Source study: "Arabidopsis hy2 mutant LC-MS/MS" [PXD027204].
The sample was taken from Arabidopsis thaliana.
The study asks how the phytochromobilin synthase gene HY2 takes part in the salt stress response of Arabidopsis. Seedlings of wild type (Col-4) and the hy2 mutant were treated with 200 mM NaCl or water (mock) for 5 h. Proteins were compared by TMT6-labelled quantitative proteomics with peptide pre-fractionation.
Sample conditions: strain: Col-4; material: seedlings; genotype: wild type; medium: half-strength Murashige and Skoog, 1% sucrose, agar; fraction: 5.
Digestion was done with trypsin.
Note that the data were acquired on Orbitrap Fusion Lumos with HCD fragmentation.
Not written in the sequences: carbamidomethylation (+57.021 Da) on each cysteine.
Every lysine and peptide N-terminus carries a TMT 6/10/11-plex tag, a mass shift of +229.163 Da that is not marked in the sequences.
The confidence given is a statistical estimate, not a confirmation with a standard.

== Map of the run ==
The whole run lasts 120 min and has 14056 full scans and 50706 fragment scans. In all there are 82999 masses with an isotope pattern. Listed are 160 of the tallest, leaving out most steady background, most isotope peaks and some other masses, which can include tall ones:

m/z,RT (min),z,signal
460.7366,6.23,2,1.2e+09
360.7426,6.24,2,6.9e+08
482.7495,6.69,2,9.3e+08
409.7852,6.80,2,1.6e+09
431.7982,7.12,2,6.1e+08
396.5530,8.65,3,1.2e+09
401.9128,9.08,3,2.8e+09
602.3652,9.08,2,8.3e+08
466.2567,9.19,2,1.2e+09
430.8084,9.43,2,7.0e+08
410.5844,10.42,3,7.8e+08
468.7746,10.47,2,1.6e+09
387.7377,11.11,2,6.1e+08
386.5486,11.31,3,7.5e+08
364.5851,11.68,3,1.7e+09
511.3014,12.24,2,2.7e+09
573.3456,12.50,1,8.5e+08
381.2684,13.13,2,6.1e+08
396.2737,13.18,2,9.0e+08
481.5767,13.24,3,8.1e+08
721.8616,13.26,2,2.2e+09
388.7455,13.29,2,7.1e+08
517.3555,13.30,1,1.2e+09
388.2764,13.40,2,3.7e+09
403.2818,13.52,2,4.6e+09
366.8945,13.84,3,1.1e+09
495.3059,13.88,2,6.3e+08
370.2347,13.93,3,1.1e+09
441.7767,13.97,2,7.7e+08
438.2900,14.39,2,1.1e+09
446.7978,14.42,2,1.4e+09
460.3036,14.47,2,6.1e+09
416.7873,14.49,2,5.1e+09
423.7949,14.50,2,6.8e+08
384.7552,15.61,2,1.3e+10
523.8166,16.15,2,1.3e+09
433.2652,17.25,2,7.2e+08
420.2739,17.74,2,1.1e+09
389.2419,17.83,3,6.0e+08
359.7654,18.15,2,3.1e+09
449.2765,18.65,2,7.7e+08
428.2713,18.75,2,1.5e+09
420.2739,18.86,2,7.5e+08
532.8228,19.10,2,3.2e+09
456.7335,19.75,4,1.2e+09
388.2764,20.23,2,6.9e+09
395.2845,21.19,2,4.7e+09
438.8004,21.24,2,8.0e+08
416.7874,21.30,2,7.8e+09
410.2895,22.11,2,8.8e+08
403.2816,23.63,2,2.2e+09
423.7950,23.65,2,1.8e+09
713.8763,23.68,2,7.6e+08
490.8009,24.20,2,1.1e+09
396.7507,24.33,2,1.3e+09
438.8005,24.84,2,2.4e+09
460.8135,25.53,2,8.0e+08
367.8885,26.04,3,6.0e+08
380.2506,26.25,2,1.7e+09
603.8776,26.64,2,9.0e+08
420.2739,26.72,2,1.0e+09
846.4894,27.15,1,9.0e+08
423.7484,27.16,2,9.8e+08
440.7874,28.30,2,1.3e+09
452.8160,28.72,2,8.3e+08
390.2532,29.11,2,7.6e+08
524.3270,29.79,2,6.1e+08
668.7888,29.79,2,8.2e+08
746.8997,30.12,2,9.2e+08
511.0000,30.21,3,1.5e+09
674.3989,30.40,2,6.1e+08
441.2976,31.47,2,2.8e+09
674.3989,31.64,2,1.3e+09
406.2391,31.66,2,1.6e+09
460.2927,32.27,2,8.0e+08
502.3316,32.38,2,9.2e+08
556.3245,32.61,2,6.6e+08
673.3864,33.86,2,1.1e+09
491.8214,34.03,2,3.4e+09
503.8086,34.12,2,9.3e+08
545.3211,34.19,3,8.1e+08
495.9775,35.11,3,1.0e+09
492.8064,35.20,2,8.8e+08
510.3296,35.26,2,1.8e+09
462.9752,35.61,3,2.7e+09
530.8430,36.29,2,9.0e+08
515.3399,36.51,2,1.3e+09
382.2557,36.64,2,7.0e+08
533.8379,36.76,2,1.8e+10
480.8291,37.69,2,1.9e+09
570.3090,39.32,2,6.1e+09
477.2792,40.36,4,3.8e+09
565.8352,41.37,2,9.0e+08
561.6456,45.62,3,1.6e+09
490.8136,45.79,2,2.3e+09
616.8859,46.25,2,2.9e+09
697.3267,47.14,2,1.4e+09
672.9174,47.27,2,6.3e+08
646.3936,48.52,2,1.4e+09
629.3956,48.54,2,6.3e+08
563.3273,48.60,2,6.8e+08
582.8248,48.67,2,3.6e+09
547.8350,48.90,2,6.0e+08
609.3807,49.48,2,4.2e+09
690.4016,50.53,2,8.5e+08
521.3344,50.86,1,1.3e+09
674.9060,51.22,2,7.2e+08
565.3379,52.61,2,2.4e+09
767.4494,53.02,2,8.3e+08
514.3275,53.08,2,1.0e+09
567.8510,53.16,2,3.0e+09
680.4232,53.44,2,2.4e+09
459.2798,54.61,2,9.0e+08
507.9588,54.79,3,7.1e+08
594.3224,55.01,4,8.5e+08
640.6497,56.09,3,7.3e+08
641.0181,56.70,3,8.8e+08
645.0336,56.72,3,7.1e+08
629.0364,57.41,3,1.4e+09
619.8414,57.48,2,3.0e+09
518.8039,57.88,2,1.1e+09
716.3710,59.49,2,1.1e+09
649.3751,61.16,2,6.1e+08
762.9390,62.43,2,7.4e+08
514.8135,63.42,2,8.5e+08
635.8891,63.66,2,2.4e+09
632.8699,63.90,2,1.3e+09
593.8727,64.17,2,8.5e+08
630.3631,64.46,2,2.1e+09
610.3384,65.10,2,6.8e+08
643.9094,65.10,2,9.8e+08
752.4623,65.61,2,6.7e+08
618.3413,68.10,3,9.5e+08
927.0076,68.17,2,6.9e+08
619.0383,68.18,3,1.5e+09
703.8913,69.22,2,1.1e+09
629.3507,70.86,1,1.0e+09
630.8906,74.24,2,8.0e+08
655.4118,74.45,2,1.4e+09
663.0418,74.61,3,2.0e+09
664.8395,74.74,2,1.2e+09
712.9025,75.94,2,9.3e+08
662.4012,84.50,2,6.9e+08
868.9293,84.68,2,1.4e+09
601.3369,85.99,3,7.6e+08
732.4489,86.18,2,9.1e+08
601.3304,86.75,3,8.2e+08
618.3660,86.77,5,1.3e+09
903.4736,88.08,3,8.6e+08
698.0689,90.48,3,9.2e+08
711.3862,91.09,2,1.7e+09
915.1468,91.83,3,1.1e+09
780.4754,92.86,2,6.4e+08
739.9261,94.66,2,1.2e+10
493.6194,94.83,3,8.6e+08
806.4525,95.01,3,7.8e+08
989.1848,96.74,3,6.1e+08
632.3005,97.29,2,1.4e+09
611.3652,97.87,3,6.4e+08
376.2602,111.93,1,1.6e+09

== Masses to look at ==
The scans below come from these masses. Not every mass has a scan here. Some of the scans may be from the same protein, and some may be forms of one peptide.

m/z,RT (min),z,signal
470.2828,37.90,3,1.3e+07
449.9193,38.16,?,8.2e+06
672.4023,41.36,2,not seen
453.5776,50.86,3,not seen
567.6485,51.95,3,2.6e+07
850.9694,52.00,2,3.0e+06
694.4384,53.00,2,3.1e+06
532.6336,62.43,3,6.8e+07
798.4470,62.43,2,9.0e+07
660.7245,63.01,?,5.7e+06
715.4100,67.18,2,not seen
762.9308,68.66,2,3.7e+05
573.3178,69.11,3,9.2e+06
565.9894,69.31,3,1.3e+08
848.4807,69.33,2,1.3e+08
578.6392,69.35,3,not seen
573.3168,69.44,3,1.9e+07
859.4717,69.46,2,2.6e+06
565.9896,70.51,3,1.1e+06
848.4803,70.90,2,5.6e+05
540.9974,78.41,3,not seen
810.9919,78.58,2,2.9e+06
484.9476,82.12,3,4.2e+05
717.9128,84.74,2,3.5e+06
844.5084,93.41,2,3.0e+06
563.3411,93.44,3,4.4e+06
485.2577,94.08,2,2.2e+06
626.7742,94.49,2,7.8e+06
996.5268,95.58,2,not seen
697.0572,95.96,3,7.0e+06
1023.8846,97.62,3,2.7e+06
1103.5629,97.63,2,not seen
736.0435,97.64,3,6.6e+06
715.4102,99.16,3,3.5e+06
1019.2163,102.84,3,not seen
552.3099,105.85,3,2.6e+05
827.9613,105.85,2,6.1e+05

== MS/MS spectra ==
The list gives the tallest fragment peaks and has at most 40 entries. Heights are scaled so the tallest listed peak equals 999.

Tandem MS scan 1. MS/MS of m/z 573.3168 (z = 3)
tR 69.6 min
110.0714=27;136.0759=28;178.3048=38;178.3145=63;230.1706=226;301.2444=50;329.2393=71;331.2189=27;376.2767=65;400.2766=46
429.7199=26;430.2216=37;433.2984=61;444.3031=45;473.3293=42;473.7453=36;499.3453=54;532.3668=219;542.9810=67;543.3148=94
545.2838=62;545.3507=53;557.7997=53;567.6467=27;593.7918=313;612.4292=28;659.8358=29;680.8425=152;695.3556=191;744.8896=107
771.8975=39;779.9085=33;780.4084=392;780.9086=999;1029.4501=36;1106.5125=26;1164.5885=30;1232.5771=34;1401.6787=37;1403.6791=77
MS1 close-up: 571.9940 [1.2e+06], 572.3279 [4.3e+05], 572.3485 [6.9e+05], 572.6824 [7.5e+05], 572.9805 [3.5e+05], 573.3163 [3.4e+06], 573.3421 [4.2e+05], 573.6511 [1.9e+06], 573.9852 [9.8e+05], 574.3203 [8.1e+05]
Candidate: VAVICGYGDVGK plus a sodium ion in place of a proton (+21.982 Da), site not determined - 90%
Source protein: Adenosylhomocysteinase 1 (SAHH1, O23255) (or a close relative)
Annotation:
* 376.28 = y1 +K
* 433.30 = y2 +G
* 532.37 = y3 +V
* 473.75 = y7^2
* 1106.51 = y8 +C
* 659.84 = y10^2 +VI
* 695.36 = y11^2 +A
* 329.24 = b1 +V
* 400.28 = b2 +A
* 499.35 = b3 +V
* 612.43 = b4 +I
* 301.24 = a1
* 567.65 = precursor-NH3^3
* 136.08 = imm Y
* 230.17 = whole tag

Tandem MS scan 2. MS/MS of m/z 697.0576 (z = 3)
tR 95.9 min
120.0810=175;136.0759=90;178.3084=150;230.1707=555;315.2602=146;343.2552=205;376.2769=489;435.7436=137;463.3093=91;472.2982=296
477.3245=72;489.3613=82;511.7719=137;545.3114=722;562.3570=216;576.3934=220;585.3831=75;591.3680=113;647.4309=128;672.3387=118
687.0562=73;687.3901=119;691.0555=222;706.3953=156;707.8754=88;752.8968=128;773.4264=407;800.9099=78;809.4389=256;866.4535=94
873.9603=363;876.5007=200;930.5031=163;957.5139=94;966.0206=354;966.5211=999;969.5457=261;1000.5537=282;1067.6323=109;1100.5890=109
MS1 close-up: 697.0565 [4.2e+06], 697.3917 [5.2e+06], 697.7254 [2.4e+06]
Candidate: LSLDDPVMIGLDNTK - 98%
Source protein: Glycerol-3-phosphate dehydrogenase [NAD(+)] (AT9943_LOCUS9067, A0A7G2EH49)
Annotation:
* 376.28 = y1 +K
* 477.32 = y2 +T
* 591.37 = y3 +N
* 706.40 = y4 +D
* 876.50 = y6 +GL
* 873.96 = y14^2
* 343.26 = b1 +L
* 773.43 = b5
* 969.55 = b7 +PV
* 1100.59 = b8 +M
* 707.88 = y11-NH3^2
* 315.26 = a1
* 691.06 = precursor-H2O^3
* 230.17 = whole tag

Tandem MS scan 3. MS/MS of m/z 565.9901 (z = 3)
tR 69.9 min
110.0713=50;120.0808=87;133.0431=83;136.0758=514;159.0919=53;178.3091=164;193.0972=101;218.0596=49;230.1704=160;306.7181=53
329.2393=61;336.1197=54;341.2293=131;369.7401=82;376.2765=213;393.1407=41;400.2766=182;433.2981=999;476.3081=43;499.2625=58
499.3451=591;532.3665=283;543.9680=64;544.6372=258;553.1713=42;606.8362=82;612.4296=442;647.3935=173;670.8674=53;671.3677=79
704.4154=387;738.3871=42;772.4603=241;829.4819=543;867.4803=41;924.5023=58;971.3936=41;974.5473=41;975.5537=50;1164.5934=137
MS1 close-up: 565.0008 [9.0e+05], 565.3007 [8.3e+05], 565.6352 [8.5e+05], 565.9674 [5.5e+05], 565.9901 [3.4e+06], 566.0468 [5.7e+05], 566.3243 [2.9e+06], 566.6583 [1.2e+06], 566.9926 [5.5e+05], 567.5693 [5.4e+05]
Relative to scan 1, this peptide measures about 21.98 Da lighter. Recurring here: scan 1's b1, b2, b3, b4, y1, y2 and y3.
Candidate: VAVICGYGDVGK - 99%
Source protein: Adenosylhomocysteinase 1 (SAHH1, O23255) (or a close relative)
Annotation:
* 376.28 = y1 +K
* 433.30 = y2 +G
* 532.37 = y3 +V
* 647.39 = y4 +D
* 704.42 = y5 +G
* 867.48 = y6 +Y
* 924.50 = y7 +G
* 329.24 = b1 +V
* 400.28 = b2 +A
* 499.35 = b3 +V
* 612.43 = b4 +I
* 772.46 = b5 +C
* 829.48 = b6 +G
* 1164.59 = b9 +YGD
* 218.06 = internal CG
* 336.12 = internal YGD
* 393.14 = internal GYGD
* 133.04 = imm C(cam)
* 136.08 = imm Y
* 230.17 = whole tag

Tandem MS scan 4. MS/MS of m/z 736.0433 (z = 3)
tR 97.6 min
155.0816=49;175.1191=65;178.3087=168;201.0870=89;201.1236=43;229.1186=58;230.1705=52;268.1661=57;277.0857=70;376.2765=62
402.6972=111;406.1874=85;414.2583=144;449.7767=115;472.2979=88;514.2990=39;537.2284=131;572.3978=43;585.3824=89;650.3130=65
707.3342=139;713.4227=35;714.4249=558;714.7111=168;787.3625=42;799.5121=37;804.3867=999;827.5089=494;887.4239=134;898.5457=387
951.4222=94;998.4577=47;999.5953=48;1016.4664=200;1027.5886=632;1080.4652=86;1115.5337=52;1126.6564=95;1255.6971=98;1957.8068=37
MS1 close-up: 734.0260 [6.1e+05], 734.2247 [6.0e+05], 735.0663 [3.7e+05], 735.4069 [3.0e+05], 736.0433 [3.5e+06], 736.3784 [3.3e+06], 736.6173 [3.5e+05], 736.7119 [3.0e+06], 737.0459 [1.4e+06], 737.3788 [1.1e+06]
Candidate: LELELAEVEM[Oxidation]PGLMACR - 99%
Source protein: Adenosylhomocysteinase 1 (SAHH1, O23255)
Annotation:
* 175.12 = y1 +R
* 406.19 = y3 +AC
* 537.23 = y4 +M
* 650.31 = y5 +L
* 707.33 = y6 +G
* 804.39 = y7 +P
* 402.70 = y7^2
* 951.42 = y8 +M[Oxidation]
* 1080.47 = y9 +E
* 472.30 = b2 +LE
* 585.38 = b3 +L
* 714.42 = b4 +E
* 827.51 = b5 +L
* 898.55 = b6 +A
* 1027.59 = b7 +E
* 1126.66 = b8 +V
* 1255.70 = b9 +E
* 787.36 = y7-NH3
* 887.42 = y8-CH4SO
* 1016.47 = y9-CH4SO
* 1115.53 = y10-CH4SO
* 799.51 = a5
* 999.60 = a7
* 714.71 = precursor-CH4SO^3
* 155.08 = internal PG
* 201.09 = internal AE
* 201.12 = internal EV-CO
* 229.12 = internal EV
* 268.17 = internal PGL
* 277.09 = internal EM[Oxidation]
* 230.17 = whole tag

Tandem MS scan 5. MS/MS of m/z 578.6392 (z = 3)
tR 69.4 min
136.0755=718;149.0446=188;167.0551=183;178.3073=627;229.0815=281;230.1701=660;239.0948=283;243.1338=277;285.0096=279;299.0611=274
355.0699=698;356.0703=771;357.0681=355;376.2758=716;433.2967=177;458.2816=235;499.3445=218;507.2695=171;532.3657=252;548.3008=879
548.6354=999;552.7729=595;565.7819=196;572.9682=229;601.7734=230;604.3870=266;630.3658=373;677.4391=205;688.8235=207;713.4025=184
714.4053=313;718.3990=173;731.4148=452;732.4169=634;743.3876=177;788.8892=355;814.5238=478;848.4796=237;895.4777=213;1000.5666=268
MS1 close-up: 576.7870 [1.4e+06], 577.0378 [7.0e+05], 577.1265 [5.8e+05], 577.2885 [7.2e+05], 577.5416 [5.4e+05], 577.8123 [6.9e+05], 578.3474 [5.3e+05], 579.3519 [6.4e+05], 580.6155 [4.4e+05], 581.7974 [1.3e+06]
Candidate: VAVICGYGDVGK with a calcium ion in place of two protons (+37.947 Da) (unlocalised) - 35%
Source protein: Adenosylhomocysteinase 1 (SAHH1, O23255) (or a close relative), if the peptide is right
Annotation:
* 376.28 = y1 +K
* 433.30 = y2 +G
* 532.37 = y3 +V
* 499.34 = b3 +VAV
* 572.97 = precursor-NH3^3
* 136.08 = imm Y
* 230.17 = whole tag

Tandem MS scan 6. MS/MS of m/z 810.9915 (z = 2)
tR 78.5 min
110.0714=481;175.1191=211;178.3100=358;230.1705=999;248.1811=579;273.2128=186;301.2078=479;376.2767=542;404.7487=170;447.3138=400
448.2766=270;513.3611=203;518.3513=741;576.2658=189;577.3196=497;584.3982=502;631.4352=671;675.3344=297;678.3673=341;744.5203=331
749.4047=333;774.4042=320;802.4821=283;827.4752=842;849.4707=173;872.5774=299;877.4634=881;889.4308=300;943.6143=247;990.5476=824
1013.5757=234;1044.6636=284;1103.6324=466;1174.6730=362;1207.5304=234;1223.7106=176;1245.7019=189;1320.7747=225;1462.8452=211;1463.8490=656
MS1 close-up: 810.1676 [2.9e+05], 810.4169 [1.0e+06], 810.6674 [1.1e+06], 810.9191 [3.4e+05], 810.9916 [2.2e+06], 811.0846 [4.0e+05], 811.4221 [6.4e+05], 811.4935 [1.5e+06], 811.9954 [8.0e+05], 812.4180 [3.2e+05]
Candidate: AFETAQIIAAK - 99%
Source protein: Phosphoglycerate mutase-like protein 4 (At3g50520, Q9SCS3)
Annotation:
* 376.28 = y1 +K
* 447.31 = y2 +A
* 518.35 = y3 +A
* 631.44 = y4 +I
* 744.52 = y5 +I
* 872.58 = y6 +Q
* 943.61 = y7 +A
* 1044.66 = y8 +T
* 1320.77 = y10 +FE
* 301.21 = b1 +A
* 448.28 = b2 +F
* 577.32 = b3 +E
* 678.37 = b4 +T
* 749.40 = b5 +A
* 877.46 = b6 +Q
* 990.55 = b7 +I
* 1103.63 = b8 +I
* 1174.67 = b9 +A
* 1245.70 = b10 +A
* 273.21 = a1
* 849.47 = a6
* 802.48 = precursor-NH3^2
* 230.17 = whole tag

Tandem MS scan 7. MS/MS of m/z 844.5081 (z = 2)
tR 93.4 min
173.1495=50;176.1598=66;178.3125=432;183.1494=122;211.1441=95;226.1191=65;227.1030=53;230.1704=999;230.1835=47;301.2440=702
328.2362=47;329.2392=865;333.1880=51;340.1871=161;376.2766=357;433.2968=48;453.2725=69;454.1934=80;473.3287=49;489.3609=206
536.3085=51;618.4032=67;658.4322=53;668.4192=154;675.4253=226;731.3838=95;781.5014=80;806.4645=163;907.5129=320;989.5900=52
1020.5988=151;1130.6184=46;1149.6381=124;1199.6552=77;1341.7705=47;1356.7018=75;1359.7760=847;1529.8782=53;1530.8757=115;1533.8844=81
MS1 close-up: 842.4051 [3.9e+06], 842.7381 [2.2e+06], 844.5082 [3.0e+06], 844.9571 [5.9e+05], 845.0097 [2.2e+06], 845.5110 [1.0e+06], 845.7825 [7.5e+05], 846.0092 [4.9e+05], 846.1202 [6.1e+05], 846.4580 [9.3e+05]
Candidate: VPIEITMGELK - 99%
Source protein: Probable aldo-keto reductase 4 (At1g60710, Q93ZN2) (or a close relative)
Annotation:
* 376.28 = y1 +K
* 489.36 = y2 +L
* 618.40 = y3 +E
* 675.43 = y4 +G
* 806.46 = y5 +M
* 907.51 = y6 +T
* 1020.60 = y7 +I
* 1149.64 = y8 +E
* 1359.78 = y10 +PI
* 329.24 = b1 +V
* 668.42 = b4 +PIE
* 781.50 = b5 +I
* 1199.66 = b9
* 1341.77 = y10-H2O
* 301.24 = a1
* 183.15 = internal PI-CO
* 211.14 = internal PI
* 340.19 = internal PIE
* 453.27 = internal PIEI
* 230.17 = whole tag

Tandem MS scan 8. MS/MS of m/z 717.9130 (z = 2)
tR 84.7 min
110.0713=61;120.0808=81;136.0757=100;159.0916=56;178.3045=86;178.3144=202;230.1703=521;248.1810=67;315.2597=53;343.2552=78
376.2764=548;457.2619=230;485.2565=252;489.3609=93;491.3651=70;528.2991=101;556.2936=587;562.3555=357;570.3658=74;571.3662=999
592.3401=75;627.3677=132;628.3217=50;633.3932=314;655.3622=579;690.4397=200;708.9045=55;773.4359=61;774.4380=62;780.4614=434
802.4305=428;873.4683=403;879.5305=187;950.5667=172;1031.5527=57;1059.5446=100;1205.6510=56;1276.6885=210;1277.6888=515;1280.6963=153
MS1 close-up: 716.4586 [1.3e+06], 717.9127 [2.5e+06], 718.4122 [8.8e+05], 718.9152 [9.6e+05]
Candidate: D[Dehydrated]SAAVFAWK - 60% or DS[Dehydrated]AAVFAWK - 30%
Positional isomers that this scan does not fully resolve.
Source protein: Adenosylhomocysteinase 1 (SAHH1, O23255) (or a close relative)
Annotation, taking the likeliest candidate:
* 376.28 = y1 +K
* 562.36 = y2 +W
* 633.39 = y3 +A
* 780.46 = y4 +F
* 879.53 = y5 +V
* 950.57 = y6 +A
* 485.26 = b3 +D[Dehydrated]SA
* 556.29 = b4 +A
* 655.36 = b5 +V
* 802.43 = b6 +F
* 873.47 = b7 +A
* 1059.54 = b8 +W
* 457.26 = a3
* 528.30 = a4
* 627.37 = a5
* 774.44 = a6
* 1031.55 = a8
* 708.90 = precursor-H2O^2
* 120.08 = imm F
* 159.09 = imm W
* 230.17 = whole tag

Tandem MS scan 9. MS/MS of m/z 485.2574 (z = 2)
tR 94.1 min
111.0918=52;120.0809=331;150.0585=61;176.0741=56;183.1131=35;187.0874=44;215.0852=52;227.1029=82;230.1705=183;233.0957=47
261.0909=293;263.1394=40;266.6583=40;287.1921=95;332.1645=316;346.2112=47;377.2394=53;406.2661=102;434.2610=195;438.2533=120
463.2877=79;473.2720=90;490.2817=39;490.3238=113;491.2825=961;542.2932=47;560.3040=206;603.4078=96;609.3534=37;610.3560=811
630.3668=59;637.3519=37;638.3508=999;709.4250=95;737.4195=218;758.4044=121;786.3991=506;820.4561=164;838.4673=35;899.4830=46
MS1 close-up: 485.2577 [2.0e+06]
Candidate: unassigned

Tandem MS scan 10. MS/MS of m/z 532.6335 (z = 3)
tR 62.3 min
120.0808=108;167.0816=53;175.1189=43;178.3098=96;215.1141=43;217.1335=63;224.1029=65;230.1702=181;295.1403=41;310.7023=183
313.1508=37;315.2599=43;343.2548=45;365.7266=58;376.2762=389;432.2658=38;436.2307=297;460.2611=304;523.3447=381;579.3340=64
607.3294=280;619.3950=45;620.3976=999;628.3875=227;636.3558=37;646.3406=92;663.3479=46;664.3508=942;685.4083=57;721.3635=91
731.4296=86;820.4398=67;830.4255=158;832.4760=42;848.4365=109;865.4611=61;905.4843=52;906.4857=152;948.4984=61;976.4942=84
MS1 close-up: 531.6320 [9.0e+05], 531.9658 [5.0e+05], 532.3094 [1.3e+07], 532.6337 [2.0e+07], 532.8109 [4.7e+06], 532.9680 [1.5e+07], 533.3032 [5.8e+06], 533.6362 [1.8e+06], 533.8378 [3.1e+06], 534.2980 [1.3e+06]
Candidate: TEFGPSQPFK - 99%
Source protein: Adenosylhomocysteinase 1 (SAHH1, O23255)
Annotation:
* 376.28 = y1 +K
* 523.34 = y2 +F
* 620.40 = y3 +P
* 310.70 = y3^2
* 460.26 = b2 +TE
* 607.33 = b3 +F
* 664.35 = b4 +G
* 848.44 = b6 +PS
* 976.49 = b7 +Q
* 731.43 = y4-NH3
* 646.34 = b4-H2O
* 830.43 = b6-H2O
* 432.27 = a2
* 579.33 = a3
* 636.36 = a4
* 820.44 = a6
* 948.50 = a7
* 295.14 = internal PSQ-H2O
* 313.15 = internal PSQ
* 120.08 = imm F
* 230.17 = whole tag

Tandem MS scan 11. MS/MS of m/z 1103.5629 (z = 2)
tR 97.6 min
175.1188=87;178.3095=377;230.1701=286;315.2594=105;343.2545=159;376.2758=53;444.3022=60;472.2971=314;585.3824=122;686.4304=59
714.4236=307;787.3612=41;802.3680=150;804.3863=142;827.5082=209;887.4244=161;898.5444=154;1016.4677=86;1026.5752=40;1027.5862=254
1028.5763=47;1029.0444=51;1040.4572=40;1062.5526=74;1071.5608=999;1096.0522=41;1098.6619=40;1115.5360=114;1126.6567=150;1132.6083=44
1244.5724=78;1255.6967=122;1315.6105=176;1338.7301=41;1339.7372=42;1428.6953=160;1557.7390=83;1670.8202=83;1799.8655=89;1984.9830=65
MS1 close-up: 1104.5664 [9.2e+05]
The same neutral mass as scan 4, at another charge and at about the same time. Shared peaks include scan 4's b4, b5, b6, b7, b8, b9, y1 and y7.
Candidate: LELELAEVEM[Oxidation]PGLMACR - 98%
Source protein: Adenosylhomocysteinase 1 (SAHH1, O23255)
Annotation:
* 175.12 = y1 +R
* 804.39 = y7
* 343.25 = b1 +L
* 472.30 = b2 +E
* 585.38 = b3 +L
* 714.42 = b4 +E
* 827.51 = b5 +L
* 898.54 = b6 +A
* 1027.59 = b7 +E
* 1126.66 = b8 +V
* 1255.70 = b9 +E
* 787.36 = y7-NH3
* 887.42 = y8-CH4SO
* 1016.47 = y9-CH4SO
* 1115.54 = y10-CH4SO
* 1244.57 = y11-CH4SO
* 1315.61 = y12-CH4SO
* 1428.70 = y13-CH4SO
* 1557.74 = y14-CH4SO
* 802.37 = y14-H2O^2
* 1670.82 = y15-CH4SO
* 1799.87 = y16-CH4SO
* 1338.73 = b10-CH4SO
* 315.26 = a1
* 444.30 = a2
* 686.43 = a4
* 1098.66 = a8
* 1071.56 = precursor-CH4SO^2
* 230.17 = whole tag
* 1339.74 = b10-CH4SO+i

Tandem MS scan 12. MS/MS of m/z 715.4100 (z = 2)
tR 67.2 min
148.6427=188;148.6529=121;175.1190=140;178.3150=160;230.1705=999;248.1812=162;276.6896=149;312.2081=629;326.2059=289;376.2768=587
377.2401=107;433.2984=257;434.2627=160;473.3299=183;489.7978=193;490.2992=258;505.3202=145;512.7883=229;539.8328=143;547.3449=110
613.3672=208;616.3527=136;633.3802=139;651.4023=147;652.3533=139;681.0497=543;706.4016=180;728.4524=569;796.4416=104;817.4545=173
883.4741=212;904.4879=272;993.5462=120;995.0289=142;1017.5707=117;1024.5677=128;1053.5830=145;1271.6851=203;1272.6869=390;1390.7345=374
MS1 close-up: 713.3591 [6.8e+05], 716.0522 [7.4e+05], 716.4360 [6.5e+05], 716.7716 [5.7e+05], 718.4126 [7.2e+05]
Candidate: FGISYAEGK - 99%
Source protein: Probable aldo-keto reductase 4 (At1g60710, Q93ZN2)
Annotation:
* 376.28 = y1 +K
* 433.30 = y2 +G
* 633.38 = y4 +AE
* 796.44 = y5 +Y
* 883.47 = y6 +S
* 1053.58 = y8 +GI
* 377.24 = b1 +F
* 434.26 = b2 +G
* 547.34 = b3 +I
* 616.35 = y4-NH3
* 706.40 = precursor-H2O^2
* 230.17 = whole tag

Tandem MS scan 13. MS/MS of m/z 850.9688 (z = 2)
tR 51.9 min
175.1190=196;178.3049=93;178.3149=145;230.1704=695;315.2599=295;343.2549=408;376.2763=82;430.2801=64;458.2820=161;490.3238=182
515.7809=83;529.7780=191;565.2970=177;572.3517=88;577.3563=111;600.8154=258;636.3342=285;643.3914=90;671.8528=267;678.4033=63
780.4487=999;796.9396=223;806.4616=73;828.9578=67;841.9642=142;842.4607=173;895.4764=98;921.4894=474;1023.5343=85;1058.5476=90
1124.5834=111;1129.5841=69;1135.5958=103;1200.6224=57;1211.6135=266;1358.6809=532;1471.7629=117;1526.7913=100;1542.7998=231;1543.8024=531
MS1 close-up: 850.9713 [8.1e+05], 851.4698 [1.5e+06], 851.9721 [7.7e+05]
Candidate: IFSTQDHAAAAIAR - 99%
Source protein: Adenosylhomocysteinase 1 (SAHH1, O23255) (or a close relative)
Annotation:
* 175.12 = y1 +R
* 430.28 = y4 +AIA
* 572.35 = y6 +AA
* 643.39 = y7 +A
* 780.45 = y8 +H
* 895.48 = y9 +D
* 1023.53 = y10 +Q
* 1124.58 = y11 +T
* 1211.61 = y12 +S
* 1358.68 = y13 +F
* 343.25 = b1 +I
* 490.32 = b2 +F
* 577.36 = b3 +S
* 678.40 = b4 +T
* 806.46 = b5 +Q
* 921.49 = b6 +D
* 1058.55 = b7 +H
* 529.78 = b7^2
* 1129.58 = b8 +A
* 565.30 = b8^2
* 1200.62 = b9 +A
* 600.82 = b9^2
* 636.33 = b10^2 +A
* 671.85 = b11^2 +A
* 315.26 = a1
* 841.96 = precursor-H2O^2
* 842.46 = precursor-NH3^2
* 230.17 = whole tag

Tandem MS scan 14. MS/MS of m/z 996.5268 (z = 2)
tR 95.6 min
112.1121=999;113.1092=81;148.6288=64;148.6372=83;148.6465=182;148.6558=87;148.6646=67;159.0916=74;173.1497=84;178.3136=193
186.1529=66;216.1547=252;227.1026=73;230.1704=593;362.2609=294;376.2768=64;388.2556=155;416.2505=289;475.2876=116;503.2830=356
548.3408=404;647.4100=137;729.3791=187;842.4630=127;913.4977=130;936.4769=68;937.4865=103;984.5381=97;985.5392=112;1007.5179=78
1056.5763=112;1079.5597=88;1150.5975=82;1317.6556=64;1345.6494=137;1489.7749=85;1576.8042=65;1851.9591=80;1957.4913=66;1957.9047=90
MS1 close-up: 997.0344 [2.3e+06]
Candidate: no reliable match

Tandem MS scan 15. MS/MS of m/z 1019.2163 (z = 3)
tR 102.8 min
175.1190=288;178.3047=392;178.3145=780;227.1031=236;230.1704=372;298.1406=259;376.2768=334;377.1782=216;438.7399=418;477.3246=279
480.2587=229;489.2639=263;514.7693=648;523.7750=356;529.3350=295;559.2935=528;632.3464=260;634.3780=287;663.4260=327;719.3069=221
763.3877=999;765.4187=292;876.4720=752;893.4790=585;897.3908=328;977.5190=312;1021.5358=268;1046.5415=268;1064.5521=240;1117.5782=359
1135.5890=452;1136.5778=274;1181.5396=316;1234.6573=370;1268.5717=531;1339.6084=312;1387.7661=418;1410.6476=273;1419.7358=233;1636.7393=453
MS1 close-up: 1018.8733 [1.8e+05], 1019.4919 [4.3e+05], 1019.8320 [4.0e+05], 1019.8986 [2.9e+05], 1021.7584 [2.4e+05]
Candidate: LYQMQQNGTLLFPAIN[Deamidated]VNDSVTK as its M+2 isotope - 60% or LYQMQQNGTLLFPAINVN[Deamidated]DSVTK as its M+2 isotope - 15% or LYQMQQN[Deamidated]GTLLFPAINVNDSVTK as its M+2 isotope - 5%
Source protein: Adenosylhomocysteinase 1 (SAHH1, O23255)
Annotation, taking the likeliest candidate:
* 376.28 = y1 +K
* 477.32 = y2 +T
* 663.43 = y4 +SV
* 1387.77 = y11
* 634.38 = b3 +LYQ
* 765.42 = b4 +M
* 893.48 = b5 +Q
* 1021.54 = b6 +Q
* 1135.59 = b7 +N
* 1117.58 = b7-H2O
* 230.17 = whole tag

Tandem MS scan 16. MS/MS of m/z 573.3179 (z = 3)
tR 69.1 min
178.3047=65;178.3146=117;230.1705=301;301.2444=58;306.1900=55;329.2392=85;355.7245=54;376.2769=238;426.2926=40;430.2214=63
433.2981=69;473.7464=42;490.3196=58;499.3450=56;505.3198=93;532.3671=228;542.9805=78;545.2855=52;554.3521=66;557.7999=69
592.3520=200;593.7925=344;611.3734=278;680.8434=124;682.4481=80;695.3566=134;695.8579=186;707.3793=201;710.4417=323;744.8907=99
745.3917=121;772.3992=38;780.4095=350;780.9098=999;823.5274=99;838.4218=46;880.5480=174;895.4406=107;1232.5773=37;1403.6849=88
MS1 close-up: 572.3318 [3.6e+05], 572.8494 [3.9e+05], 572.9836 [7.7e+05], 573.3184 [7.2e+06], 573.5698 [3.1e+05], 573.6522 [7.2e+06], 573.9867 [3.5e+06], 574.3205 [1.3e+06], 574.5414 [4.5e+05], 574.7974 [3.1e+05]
The same precursor as scan 1. Recurring here: scan 1's b1, b3, y1, y2, y3, y7^2 and y11^2.
Candidate: VAVICGYGDVGK with a sodium ion in place of a proton (+21.982 Da); the site is not settled - 90%
Source protein: Adenosylhomocysteinase 1 (SAHH1, O23255) (or a close relative)
Annotation:
* 376.28 = y1 +K
* 433.30 = y2 +G
* 532.37 = y3 +V
* 473.75 = y7^2
* 695.36 = y11^2
* 329.24 = b1 +V
* 499.35 = b3 +AV
* 301.24 = a1
* 230.17 = whole tag
* 695.86 = y11^2+i

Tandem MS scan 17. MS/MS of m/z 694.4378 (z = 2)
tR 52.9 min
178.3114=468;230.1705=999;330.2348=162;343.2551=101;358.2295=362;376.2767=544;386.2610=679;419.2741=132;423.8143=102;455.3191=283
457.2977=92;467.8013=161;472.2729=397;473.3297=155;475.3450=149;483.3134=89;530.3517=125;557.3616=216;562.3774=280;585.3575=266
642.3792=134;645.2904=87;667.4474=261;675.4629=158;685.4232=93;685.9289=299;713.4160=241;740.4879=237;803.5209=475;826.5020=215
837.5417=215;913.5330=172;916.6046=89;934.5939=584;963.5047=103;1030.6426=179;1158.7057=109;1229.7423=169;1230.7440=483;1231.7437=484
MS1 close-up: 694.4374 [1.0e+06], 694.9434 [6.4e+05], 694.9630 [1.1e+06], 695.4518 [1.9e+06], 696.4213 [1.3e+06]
Candidate: QNIGALSVK - 99%
Source protein: Probable aldo-keto reductase 4 (At1g60710, Q93ZN2) (or a close relative)
Annotation:
* 376.28 = y1 +K
* 475.35 = y2 +V
* 562.38 = y3 +S
* 675.46 = y4 +L
* 803.52 = y6 +GA
* 916.60 = y7 +I
* 1030.64 = y8 +N
* 358.23 = b1 +Q
* 472.27 = b2 +N
* 585.36 = b3 +I
* 642.38 = b4 +G
* 713.42 = b5 +A
* 826.50 = b6 +L
* 913.53 = b7 +S
* 330.23 = a1
* 557.36 = a3
* 685.42 = a5
* 685.93 = precursor-NH3^2
* 230.17 = whole tag

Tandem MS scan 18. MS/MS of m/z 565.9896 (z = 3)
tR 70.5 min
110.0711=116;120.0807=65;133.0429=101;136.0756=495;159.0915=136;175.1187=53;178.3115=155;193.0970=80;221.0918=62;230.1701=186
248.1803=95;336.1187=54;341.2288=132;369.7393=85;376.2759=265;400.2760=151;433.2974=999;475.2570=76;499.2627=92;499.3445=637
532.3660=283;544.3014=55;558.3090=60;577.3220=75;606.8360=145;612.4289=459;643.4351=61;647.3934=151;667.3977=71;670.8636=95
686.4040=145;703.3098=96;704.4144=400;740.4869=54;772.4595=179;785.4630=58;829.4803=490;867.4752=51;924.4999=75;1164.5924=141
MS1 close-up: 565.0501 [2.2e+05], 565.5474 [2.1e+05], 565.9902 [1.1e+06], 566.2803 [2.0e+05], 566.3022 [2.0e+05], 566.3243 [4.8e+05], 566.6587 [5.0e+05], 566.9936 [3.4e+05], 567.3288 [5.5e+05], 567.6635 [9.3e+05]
Same precursor as scan 3. Shared peaks include scan 3's b9, y1, y2, y3, y4, y5, y6 and y7.
Candidate: VAVICGYGDVGK - 99%
Source protein: Adenosylhomocysteinase 1 (SAHH1, O23255) (or a close relative)
Annotation:
* 376.28 = y1 +K
* 433.30 = y2 +G
* 532.37 = y3 +V
* 647.39 = y4 +D
* 704.41 = y5 +G
* 867.48 = y6 +Y
* 924.50 = y7 +G
* 400.28 = b2 +VA
* 499.34 = b3 +V
* 612.43 = b4 +I
* 772.46 = b5 +C
* 829.48 = b6 +G
* 1164.59 = b9 +YGD
* 686.40 = y5-H2O
* 193.10 = internal GY-CO
* 221.09 = internal GY
* 336.12 = internal YGD
* 133.04 = imm C(cam)
* 136.08 = imm Y
* 230.17 = whole tag

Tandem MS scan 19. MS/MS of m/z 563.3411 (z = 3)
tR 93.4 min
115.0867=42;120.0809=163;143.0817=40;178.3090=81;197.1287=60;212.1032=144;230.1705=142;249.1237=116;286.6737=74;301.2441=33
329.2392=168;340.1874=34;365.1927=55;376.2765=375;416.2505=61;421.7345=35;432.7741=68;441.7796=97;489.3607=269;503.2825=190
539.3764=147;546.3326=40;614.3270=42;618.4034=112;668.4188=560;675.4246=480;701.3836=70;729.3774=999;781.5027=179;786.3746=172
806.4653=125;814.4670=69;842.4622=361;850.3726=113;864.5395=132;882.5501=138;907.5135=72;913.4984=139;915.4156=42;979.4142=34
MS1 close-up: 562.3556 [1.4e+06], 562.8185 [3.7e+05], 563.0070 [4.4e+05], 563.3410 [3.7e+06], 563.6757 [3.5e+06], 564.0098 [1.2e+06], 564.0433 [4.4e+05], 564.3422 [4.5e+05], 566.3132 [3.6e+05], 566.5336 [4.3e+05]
The same neutral mass as scan 7, in a different charge state and at about the same time. The peaks in common include scan 7's b4, b5, y1, y2, y3, y4, y5 and y6.
Candidate: VPIEITMGELK - 99%
Source protein: Probable aldo-keto reductase 4 (At1g60710, Q93ZN2) (or a close relative)
Annotation:
* 376.28 = y1 +K
* 489.36 = y2 +L
* 618.40 = y3 +E
* 675.42 = y4 +G
* 806.47 = y5 +M
* 907.51 = y6 +T
* 329.24 = b1 +V
* 539.38 = b3 +PI
* 668.42 = b4 +E
* 781.50 = b5 +I
* 882.55 = b6 +T
* 864.54 = b6-H2O
* 301.24 = a1
* 340.19 = internal PIE
* 230.17 = whole tag

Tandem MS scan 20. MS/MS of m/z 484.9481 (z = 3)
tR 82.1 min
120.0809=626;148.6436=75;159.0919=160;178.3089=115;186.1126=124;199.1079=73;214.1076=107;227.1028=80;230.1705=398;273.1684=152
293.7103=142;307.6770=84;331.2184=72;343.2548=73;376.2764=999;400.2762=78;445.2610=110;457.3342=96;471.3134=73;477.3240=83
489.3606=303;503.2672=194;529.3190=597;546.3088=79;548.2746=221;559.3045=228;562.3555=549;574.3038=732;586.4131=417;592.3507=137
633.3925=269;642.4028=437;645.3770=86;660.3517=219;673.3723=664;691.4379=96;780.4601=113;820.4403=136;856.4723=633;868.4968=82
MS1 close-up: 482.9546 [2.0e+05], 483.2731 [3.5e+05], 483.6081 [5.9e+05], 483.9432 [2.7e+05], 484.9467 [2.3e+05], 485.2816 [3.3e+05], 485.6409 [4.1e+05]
Candidate: DSAAVFAWK - 99%
Source protein: Adenosylhomocysteinase 1 (SAHH1, O23255) (or a close relative)
Annotation:
* 376.28 = y1 +K
* 562.36 = y2 +W
* 633.39 = y3 +A
* 780.46 = y4 +F
* 503.27 = b3 +DSA
* 574.30 = b4 +A
* 673.37 = b5 +V
* 820.44 = b6 +F
* 273.17 = y2-NH3^2
* 546.31 = y8-NH3^2
* 645.38 = a5
* 120.08 = imm F
* 159.09 = imm W
* 230.17 = whole tag

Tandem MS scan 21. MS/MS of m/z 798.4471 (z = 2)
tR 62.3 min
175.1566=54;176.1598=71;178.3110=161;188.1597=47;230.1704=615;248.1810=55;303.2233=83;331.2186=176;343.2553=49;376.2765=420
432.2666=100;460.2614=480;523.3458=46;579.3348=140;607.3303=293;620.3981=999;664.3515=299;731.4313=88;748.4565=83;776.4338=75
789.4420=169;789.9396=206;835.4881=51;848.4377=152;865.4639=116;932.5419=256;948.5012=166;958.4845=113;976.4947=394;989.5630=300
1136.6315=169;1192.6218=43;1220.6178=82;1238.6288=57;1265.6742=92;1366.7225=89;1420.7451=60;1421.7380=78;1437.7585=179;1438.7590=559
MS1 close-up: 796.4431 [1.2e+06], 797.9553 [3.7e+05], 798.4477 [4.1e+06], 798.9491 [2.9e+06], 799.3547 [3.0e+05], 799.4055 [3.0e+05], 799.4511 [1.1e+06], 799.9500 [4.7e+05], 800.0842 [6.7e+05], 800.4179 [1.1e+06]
Same neutral mass as scan 10, at another charge and at about the same time. Shared peaks include scan 10's b2, b3, b4, b6, b7, y1, y2 and y3.
Candidate: TEFGPSQPFK - 99%
Source protein: Adenosylhomocysteinase 1 (SAHH1, O23255)
Annotation:
* 376.28 = y1 +K
* 523.35 = y2 +F
* 620.40 = y3 +P
* 748.46 = y4 +Q
* 835.49 = y5 +S
* 932.54 = y6 +P
* 989.56 = y7 +G
* 1136.63 = y8 +F
* 1265.67 = y9 +E
* 331.22 = b1 +T
* 460.26 = b2 +E
* 607.33 = b3 +F
* 664.35 = b4 +G
* 848.44 = b6 +PS
* 976.49 = b7 +Q
* 1220.62 = b9 +PF
* 731.43 = y4-NH3
* 958.48 = b7-H2O
* 303.22 = a1
* 432.27 = a2
* 579.33 = a3
* 948.50 = a7
* 1192.62 = a9
* 789.44 = precursor-H2O^2
* 789.94 = precursor-NH3^2
* 230.17 = whole tag

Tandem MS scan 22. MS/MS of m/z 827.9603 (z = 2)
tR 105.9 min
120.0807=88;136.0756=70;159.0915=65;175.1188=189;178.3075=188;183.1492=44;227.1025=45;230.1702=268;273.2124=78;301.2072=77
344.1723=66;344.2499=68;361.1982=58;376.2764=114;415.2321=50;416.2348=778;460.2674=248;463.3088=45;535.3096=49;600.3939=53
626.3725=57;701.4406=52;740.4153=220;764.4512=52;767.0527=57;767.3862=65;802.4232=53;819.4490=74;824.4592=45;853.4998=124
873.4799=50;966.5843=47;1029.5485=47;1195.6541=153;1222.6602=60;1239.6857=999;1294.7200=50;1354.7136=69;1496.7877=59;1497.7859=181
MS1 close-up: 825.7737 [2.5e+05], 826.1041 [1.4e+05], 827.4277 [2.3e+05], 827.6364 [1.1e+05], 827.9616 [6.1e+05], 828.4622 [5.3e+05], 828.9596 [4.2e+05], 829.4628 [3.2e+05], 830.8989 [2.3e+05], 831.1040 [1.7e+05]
Candidate: ADPLNILNDVWR - 99%
Source protein: tRNA wybutosine-synthesizing protein 2/3/4 (At4g04670, Q8W4K1)
Annotation:
* 175.12 = y1 +R
* 361.20 = y2 +W
* 460.27 = y3 +V
* 802.42 = y6 +LND
* 1029.55 = y8 +NI
* 1239.69 = y10 +PL
* 1354.71 = y11 +D
* 301.21 = b1 +A
* 416.23 = b2 +D
* 626.37 = b4 +PL
* 740.42 = b5 +N
* 853.50 = b6 +I
* 966.58 = b7 +L
* 1195.65 = b9 +ND
* 1294.72 = b10 +V
* 344.17 = y2-NH3
* 1222.66 = y10-NH3
* 273.21 = a1
* 819.45 = precursor-NH3^2
* 159.09 = imm W
* 230.17 = whole tag

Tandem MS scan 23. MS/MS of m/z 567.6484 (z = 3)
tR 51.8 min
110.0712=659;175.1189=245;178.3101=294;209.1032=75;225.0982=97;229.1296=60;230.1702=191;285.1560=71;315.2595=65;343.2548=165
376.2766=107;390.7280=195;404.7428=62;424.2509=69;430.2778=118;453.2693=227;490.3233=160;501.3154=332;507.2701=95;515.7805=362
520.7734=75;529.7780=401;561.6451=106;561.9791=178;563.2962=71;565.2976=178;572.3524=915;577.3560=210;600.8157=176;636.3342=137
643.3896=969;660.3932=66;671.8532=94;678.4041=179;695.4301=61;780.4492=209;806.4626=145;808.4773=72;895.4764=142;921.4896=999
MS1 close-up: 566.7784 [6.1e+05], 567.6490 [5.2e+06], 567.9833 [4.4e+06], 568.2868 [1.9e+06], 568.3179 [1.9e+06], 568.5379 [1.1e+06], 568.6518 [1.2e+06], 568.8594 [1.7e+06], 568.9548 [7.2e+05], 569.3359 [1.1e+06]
The same neutral mass as scan 13, in a different charge state and at about the same time. Shared peaks include that scan's b10^2, b11^2, y1, y4, y6, y7, y8 and y9.
Candidate: IFSTQDHAAAAIAR - 99%
Source protein: Adenosylhomocysteinase 1 (SAHH1, O23255) (or a close relative)
Annotation:
* 175.12 = y1 +R
* 430.28 = y4 +AIA
* 501.32 = y5 +A
* 572.35 = y6 +A
* 643.39 = y7 +A
* 780.45 = y8 +H
* 390.73 = y8^2
* 895.48 = y9 +D
* 343.25 = b1 +I
* 490.32 = b2 +F
* 577.36 = b3 +S
* 678.40 = b4 +T
* 806.46 = b5 +Q
* 921.49 = b6 +D
* 529.78 = b7^2 +H
* 565.30 = b8^2 +A
* 600.82 = b9^2 +A
* 636.33 = b10^2 +A
* 671.85 = b11^2 +A
* 229.13 = y2-NH3
* 660.39 = b4-H2O
* 520.77 = b7-H2O^2
* 315.26 = a1
* 561.65 = precursor-H2O^3
* 561.98 = precursor-NH3^3
* 209.10 = internal HA
* 285.16 = internal AAAA
* 110.07 = imm H
* 230.17 = whole tag

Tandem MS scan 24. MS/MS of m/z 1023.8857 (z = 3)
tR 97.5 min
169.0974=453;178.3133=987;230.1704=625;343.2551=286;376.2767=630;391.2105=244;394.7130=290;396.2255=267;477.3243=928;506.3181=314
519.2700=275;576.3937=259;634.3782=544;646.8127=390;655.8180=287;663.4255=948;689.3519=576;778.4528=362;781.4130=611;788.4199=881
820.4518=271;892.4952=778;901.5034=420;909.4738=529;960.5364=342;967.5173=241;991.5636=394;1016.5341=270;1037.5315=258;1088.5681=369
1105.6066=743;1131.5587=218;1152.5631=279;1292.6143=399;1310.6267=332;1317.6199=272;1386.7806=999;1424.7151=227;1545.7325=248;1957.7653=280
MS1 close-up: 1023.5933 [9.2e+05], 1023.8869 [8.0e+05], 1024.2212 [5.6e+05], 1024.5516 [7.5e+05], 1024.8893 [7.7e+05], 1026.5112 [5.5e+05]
Candidate: LYQM[Oxidation]QQN[Deamidated]GTLLFPAINVNDSVTK - 99%
Source protein: Adenosylhomocysteinase 1 (SAHH1, O23255)
Annotation:
* 376.28 = y1 +K
* 477.32 = y2 +T
* 576.39 = y3 +V
* 663.43 = y4 +S
* 778.45 = y5 +D
* 892.50 = y6 +N
* 991.56 = y7 +V
* 1105.61 = y8 +N
* 1386.78 = y11 +PAI
* 343.26 = b1 +L
* 506.32 = b2 +Y
* 634.38 = b3 +Q
* 781.41 = b4 +M[Oxidation]
* 909.47 = b5 +Q
* 1037.53 = b6 +Q
* 1152.56 = b7 +N[Deamidated]
* 1310.63 = b9 +GT
* 1292.61 = b9-H2O
* 169.10 = internal PA
* 396.23 = internal PAIN
* 230.17 = whole tag

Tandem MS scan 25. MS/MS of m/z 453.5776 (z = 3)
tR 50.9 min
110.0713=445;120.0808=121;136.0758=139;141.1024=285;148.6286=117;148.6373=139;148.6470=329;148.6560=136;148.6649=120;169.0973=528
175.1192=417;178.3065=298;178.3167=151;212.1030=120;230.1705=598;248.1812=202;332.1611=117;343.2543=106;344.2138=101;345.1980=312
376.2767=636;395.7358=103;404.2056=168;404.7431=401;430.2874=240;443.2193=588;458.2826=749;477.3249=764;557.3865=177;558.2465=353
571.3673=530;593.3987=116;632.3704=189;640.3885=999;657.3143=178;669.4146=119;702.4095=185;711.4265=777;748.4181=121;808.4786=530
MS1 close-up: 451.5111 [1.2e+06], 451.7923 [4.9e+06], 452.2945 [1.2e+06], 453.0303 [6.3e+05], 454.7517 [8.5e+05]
Candidate: DIIMVDHMR - 99%
Source protein: Adenosylhomocysteinase 1 (SAHH1, O23255) (or a close relative)
Annotation:
* 175.12 = y1 +R
* 443.22 = y3 +HM
* 558.25 = y4 +D
* 657.31 = y5 +V
* 345.20 = b1 +D
* 458.28 = b2 +I
* 571.37 = b3 +I
* 702.41 = b4 +M
* 430.29 = a2
* 110.07 = imm H
* 230.17 = whole tag

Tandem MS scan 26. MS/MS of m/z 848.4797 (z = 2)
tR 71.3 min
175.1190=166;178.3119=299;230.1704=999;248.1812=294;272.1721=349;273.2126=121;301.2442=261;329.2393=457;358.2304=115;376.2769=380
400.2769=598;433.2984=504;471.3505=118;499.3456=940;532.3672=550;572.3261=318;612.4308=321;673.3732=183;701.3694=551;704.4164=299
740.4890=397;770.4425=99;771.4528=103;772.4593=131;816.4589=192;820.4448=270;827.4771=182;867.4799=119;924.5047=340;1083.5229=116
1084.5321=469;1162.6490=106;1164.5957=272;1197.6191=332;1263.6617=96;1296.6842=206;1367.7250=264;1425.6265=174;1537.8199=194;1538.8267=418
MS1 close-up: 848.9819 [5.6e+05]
Same neutral mass as scan 18, at another charge. Shared peaks include scan 18's b5, b9, y1, y2, y3, y5, y6 and y7.
Candidate: VAVICGYGDVGK - 99%
Source protein: Adenosylhomocysteinase 1 (SAHH1, O23255) (or a close relative)
Annotation:
* 376.28 = y1 +K
* 433.30 = y2 +G
* 532.37 = y3 +V
* 704.42 = y5 +GD
* 867.48 = y6 +Y
* 924.50 = y7 +G
* 1084.53 = y8 +C
* 1197.62 = y9 +I
* 1296.68 = y10 +V
* 1367.73 = y11 +A
* 329.24 = b1 +V
* 400.28 = b2 +A
* 499.35 = b3 +V
* 612.43 = b4 +I
* 772.46 = b5 +C
* 1164.60 = b9
* 1263.66 = b10 +V
* 301.24 = a1
* 471.35 = a3
* 230.17 = whole tag

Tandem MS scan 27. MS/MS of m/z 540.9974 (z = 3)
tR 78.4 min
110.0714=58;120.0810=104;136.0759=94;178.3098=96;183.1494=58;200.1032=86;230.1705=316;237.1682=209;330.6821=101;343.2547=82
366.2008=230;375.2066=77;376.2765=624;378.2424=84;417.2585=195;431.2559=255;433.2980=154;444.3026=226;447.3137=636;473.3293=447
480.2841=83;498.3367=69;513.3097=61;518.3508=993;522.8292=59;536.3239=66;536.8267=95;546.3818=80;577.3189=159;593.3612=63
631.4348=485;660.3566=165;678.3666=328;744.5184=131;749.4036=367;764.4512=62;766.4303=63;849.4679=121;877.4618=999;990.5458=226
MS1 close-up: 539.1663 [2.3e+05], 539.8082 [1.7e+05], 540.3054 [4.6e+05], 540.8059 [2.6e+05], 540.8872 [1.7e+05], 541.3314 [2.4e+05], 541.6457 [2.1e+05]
Same neutral mass as scan 6, at another charge and at about the same time. The peaks in common include scan 6's b5, b6, b7, y1, y2, y3, y4 and y5.
Candidate: AFETAQIIAAK - 99%
Source protein: Phosphoglycerate mutase-like protein 4 (At3g50520, Q9SCS3)
Annotation:
* 376.28 = y1 +K
* 447.31 = y2 +A
* 518.35 = y3 +A
* 631.43 = y4 +I
* 744.52 = y5 +I
* 522.83 = y8^2 +TAQ
* 577.32 = b3 +AFE
* 678.37 = b4 +T
* 749.40 = b5 +A
* 877.46 = b6 +Q
* 990.55 = b7 +I
* 660.36 = b4-H2O
* 849.47 = a6
* 200.10 = internal AQ
* 120.08 = imm F
* 230.17 = whole tag

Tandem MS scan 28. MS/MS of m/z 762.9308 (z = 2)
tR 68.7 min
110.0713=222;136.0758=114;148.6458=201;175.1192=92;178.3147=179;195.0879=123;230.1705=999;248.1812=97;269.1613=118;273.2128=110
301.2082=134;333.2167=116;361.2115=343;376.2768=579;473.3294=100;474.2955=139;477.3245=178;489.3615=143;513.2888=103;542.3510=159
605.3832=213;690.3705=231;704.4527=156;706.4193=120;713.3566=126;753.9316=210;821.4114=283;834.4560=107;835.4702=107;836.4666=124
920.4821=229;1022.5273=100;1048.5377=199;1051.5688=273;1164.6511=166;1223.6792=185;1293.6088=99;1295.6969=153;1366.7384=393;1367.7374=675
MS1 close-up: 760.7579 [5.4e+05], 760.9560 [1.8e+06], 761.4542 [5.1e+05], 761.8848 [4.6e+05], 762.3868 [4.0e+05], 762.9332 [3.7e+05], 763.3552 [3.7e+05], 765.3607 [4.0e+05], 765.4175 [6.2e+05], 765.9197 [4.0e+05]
Candidate: MISEMVQTK - 99%
Source protein: At1g15730/F7H2_7 (At1g15730, Q9LMR1)
Annotation:
* 376.28 = y1 +K
* 477.32 = y2 +T
* 605.38 = y3 +Q
* 704.45 = y4 +V
* 1051.57 = y7 +SEM
* 1164.65 = y8 +I
* 361.21 = b1 +M
* 474.30 = b2 +I
* 690.37 = b4 +SE
* 821.41 = b5 +M
* 920.48 = b6 +V
* 1048.54 = b7 +Q
* 333.22 = a1
* 753.93 = precursor-H2O^2
* 230.17 = whole tag

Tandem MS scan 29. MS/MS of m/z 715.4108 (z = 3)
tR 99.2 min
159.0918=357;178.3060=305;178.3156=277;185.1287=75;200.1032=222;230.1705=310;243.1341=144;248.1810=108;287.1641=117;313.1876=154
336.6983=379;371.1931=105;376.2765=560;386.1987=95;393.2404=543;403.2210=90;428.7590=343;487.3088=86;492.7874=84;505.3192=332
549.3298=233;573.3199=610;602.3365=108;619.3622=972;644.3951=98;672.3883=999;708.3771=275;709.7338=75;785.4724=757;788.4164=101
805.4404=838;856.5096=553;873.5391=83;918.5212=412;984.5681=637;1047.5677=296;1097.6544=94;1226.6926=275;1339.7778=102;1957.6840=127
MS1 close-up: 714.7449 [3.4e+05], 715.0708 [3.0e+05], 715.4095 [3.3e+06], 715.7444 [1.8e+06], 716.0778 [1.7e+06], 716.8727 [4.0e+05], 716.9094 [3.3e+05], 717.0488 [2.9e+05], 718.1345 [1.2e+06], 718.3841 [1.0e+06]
Candidate: TNQVIAQLELWNEK - 99%
Source protein: Adenosylhomocysteinase 1 (SAHH1, O23255) (or a close relative)
Annotation:
* 376.28 = y1 +K
* 505.32 = y2 +E
* 619.36 = y3 +N
* 805.44 = y4 +W
* 403.22 = y4^2
* 918.52 = y5 +L
* 1047.57 = y6 +E
* 573.32 = b3 +TNQ
* 672.39 = b4 +V
* 785.47 = b5 +I
* 856.51 = b6 +A
* 984.57 = b7 +Q
* 1097.65 = b8 +L
* 1226.69 = b9 +E
* 1339.78 = b10 +L
* 487.31 = y2-H2O
* 602.34 = y3-NH3
* 788.42 = y4-NH3
* 644.40 = a4
* 709.73 = precursor-NH3^3
* 185.13 = internal IA
* 200.10 = internal AQ
* 243.13 = internal LE
* 313.19 = internal IAQ
* 371.19 = internal QLE
* 159.09 = imm W
* 230.17 = whole tag

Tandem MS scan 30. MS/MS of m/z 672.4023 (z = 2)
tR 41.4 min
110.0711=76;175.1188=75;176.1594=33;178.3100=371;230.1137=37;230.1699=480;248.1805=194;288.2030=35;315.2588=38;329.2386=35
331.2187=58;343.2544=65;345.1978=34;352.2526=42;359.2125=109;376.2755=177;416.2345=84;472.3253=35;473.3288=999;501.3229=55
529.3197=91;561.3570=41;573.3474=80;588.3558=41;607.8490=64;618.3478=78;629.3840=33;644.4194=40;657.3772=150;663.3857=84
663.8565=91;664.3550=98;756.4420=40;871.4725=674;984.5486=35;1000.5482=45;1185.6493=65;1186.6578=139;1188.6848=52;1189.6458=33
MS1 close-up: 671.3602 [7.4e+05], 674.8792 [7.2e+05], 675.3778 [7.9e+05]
Candidate: EGLQVDPK - 99%
Source protein: Adenosylhomocysteinase 1 (SAHH1, O23255)
Annotation:
* 376.28 = y1 +K
* 473.33 = y2 +P
* 588.36 = y3 +D
* 359.21 = b1 +E
* 416.23 = b2 +G
* 529.32 = b3 +L
* 657.38 = b4 +Q
* 756.44 = b5 +V
* 871.47 = b6 +D
* 331.22 = a1
* 501.32 = a3
* 629.38 = a4
* 230.17 = whole tag

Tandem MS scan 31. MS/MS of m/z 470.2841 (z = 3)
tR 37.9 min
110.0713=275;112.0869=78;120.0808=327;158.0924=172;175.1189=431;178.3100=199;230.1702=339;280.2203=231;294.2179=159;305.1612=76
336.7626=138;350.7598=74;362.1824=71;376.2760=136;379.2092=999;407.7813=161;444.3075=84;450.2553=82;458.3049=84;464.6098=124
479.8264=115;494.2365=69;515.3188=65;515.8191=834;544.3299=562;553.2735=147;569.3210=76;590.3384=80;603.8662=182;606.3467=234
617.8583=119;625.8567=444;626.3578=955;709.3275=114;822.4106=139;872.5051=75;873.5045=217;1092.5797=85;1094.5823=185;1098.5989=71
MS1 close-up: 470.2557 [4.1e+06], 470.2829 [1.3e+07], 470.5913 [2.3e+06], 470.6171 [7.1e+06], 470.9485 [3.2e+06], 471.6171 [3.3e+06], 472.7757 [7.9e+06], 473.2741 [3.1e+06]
Candidate: KLNTDGFR - 99%
Source protein: Beta-glucosidase 19 (BGLU19, Q9LIF9)
Annotation:
* 175.12 = y1 +R
* 379.21 = y3 +GF
* 494.24 = y4 +D
* 709.33 = y6 +NT
* 822.41 = y7 +L
* 294.22 = b1^2 +K
* 350.76 = b2^2 +L
* 407.78 = b3^2 +N
* 458.30 = b4^2 +T
* 515.82 = b5^2 +D
* 544.33 = b6^2 +G
* 617.86 = b7^2 +F
* 158.09 = y1-NH3
* 305.16 = y2-NH3
* 362.18 = y3-NH3
* 464.61 = precursor-NH3^3
* 112.09 = imm R-NH3
* 120.08 = imm F
* 230.17 = whole tag

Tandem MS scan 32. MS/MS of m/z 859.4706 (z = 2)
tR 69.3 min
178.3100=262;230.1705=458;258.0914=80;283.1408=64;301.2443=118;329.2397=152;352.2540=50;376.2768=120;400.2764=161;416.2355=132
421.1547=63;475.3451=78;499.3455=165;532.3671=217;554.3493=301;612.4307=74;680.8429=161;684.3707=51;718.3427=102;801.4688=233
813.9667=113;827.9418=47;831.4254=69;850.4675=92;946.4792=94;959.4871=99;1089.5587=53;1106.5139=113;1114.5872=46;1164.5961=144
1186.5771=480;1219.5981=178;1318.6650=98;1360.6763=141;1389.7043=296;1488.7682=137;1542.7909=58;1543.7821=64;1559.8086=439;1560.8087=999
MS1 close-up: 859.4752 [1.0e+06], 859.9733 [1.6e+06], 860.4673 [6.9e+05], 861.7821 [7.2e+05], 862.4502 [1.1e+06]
The same neutral mass as scan 1, in a different charge state and at about the same time. Recurring here: that scan's b1, b2, b3, b4, y1, y3 and y8.
Candidate: VAVICGYGDVGK with a sodium ion in place of a proton (+21.982 Da); the site is not settled - 90%
Source protein: Adenosylhomocysteinase 1 (SAHH1, O23255) (or a close relative)
Annotation:
* 376.28 = y1 +K
* 532.37 = y3 +VG
* 946.48 = y7
* 1106.51 = y8 +C
* 1219.60 = y9 +I
* 1318.67 = y10 +V
* 1389.70 = y11 +A
* 329.24 = b1 +V
* 400.28 = b2 +A
* 499.35 = b3 +V
* 612.43 = b4 +I
* 1186.58 = b9
* 301.24 = a1
* 850.47 = precursor-H2O^2
* 230.17 = whole tag

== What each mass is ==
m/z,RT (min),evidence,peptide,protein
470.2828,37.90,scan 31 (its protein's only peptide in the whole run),KLNTDGFR,BGLU19 (rests on one peptide)
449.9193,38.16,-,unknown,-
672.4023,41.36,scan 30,EGLQVDPK,SAHH1
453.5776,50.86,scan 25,DIIMVDHMR,SAHH1 (or a close relative)
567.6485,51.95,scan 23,IFSTQDHAAAAIAR,SAHH1 (or a close relative)
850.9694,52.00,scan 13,IFSTQDHAAAAIAR,SAHH1 (or a close relative)
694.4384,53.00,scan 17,QNIGALSVK,At1g60710 (or a close relative)
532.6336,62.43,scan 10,TEFGPSQPFK,SAHH1
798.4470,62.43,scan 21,TEFGPSQPFK,SAHH1
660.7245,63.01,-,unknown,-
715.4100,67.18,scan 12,FGISYAEGK,At1g60710
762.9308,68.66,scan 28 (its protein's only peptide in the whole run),MISEMVQTK,At1g15730/F7H2_7 (Q9LMR1) (rests on one peptide)
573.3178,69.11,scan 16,VAVICGYGDVGK with a sodium ion in place of a proton (+21.982 Da) (unlocalised),SAHH1 (or a close relative)
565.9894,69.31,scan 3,VAVICGYGDVGK,SAHH1 (or a close relative)
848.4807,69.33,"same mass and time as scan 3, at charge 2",VAVICGYGDVGK,SAHH1 (or a close relative)
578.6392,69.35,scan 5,"VAVICGYGDVGK, carrying a calcium ion in place of two protons (+37.947 Da) at an undetermined site (only a guess)","SAHH1 (or a close relative), if the peptide is right"
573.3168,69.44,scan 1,VAVICGYGDVGK with a sodium ion in place of a proton (+21.982 Da) (unlocalised),SAHH1 (or a close relative)
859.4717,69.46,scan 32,VAVICGYGDVGK with a sodium ion in place of a proton (+21.982 Da); the site is not settled,SAHH1 (or a close relative)
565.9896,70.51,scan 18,VAVICGYGDVGK,SAHH1 (or a close relative)
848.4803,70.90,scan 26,VAVICGYGDVGK,SAHH1 (or a close relative)
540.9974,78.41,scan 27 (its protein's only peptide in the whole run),AFETAQIIAAK,At3g50520 (rests on one peptide)
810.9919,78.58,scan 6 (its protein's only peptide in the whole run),AFETAQIIAAK,At3g50520 (rests on one peptide)
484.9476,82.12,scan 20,DSAAVFAWK,SAHH1 (or a close relative)
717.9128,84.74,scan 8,D[Dehydrated]SAAVFAWK (site uncertain),SAHH1 (or a close relative)
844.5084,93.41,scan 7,VPIEITMGELK,At1g60710 (or a close relative)
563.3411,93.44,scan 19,VPIEITMGELK,At1g60710 (or a close relative)
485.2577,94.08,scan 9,unknown,-
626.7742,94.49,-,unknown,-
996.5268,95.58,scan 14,unknown,-
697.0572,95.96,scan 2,LSLDDPVMIGLDNTK,Glycerol-3-phosphate dehydrogenase [NAD(+)] (A0A7G2EH49)
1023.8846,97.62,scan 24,LYQM[Oxidation]QQN[Deamidated]GTLLFPAINVNDSVTK,SAHH1
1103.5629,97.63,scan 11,LELELAEVEM[Oxidation]PGLMACR,SAHH1
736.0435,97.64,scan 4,LELELAEVEM[Oxidation]PGLMACR,SAHH1
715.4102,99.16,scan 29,TNQVIAQLELWNEK,SAHH1 (or a close relative)
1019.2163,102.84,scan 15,LYQMQQNGTLLFPAIN[Deamidated]VNDSVTK as its M+2 isotope (uncertain),SAHH1
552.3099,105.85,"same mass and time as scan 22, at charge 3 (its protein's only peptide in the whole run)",ADPLNILNDVWR,At4g04670 (rests on one peptide)
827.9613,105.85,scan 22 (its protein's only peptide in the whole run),ADPLNILNDVWR,At4g04670 (rests on one peptide)

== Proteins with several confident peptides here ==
- Scans 1, 3, 4, 8, 10, 11, 13, 15, 16, 18, 20, 21, 23, 24, 25, 26, 29, 30 and 32: 9 peptides of Adenosylhomocysteinase 1 (SAHH1, O23255). These scans cover residues 27-53, 88-110, 183-190, 213-235, 264-275, 329-337 and 414-427 of its 485 residues. 5 of the peptides could also come from a close relative. Scan 5 may belong here too.
- Scans 7, 12, 17 and 19: 3 peptides of Probable aldo-keto reductase 4 (At1g60710, Q93ZN2). These scans cover residues 90-98, 136-146 and 293-301 of its 345 residues. 2 of the peptides could also come from a close relative.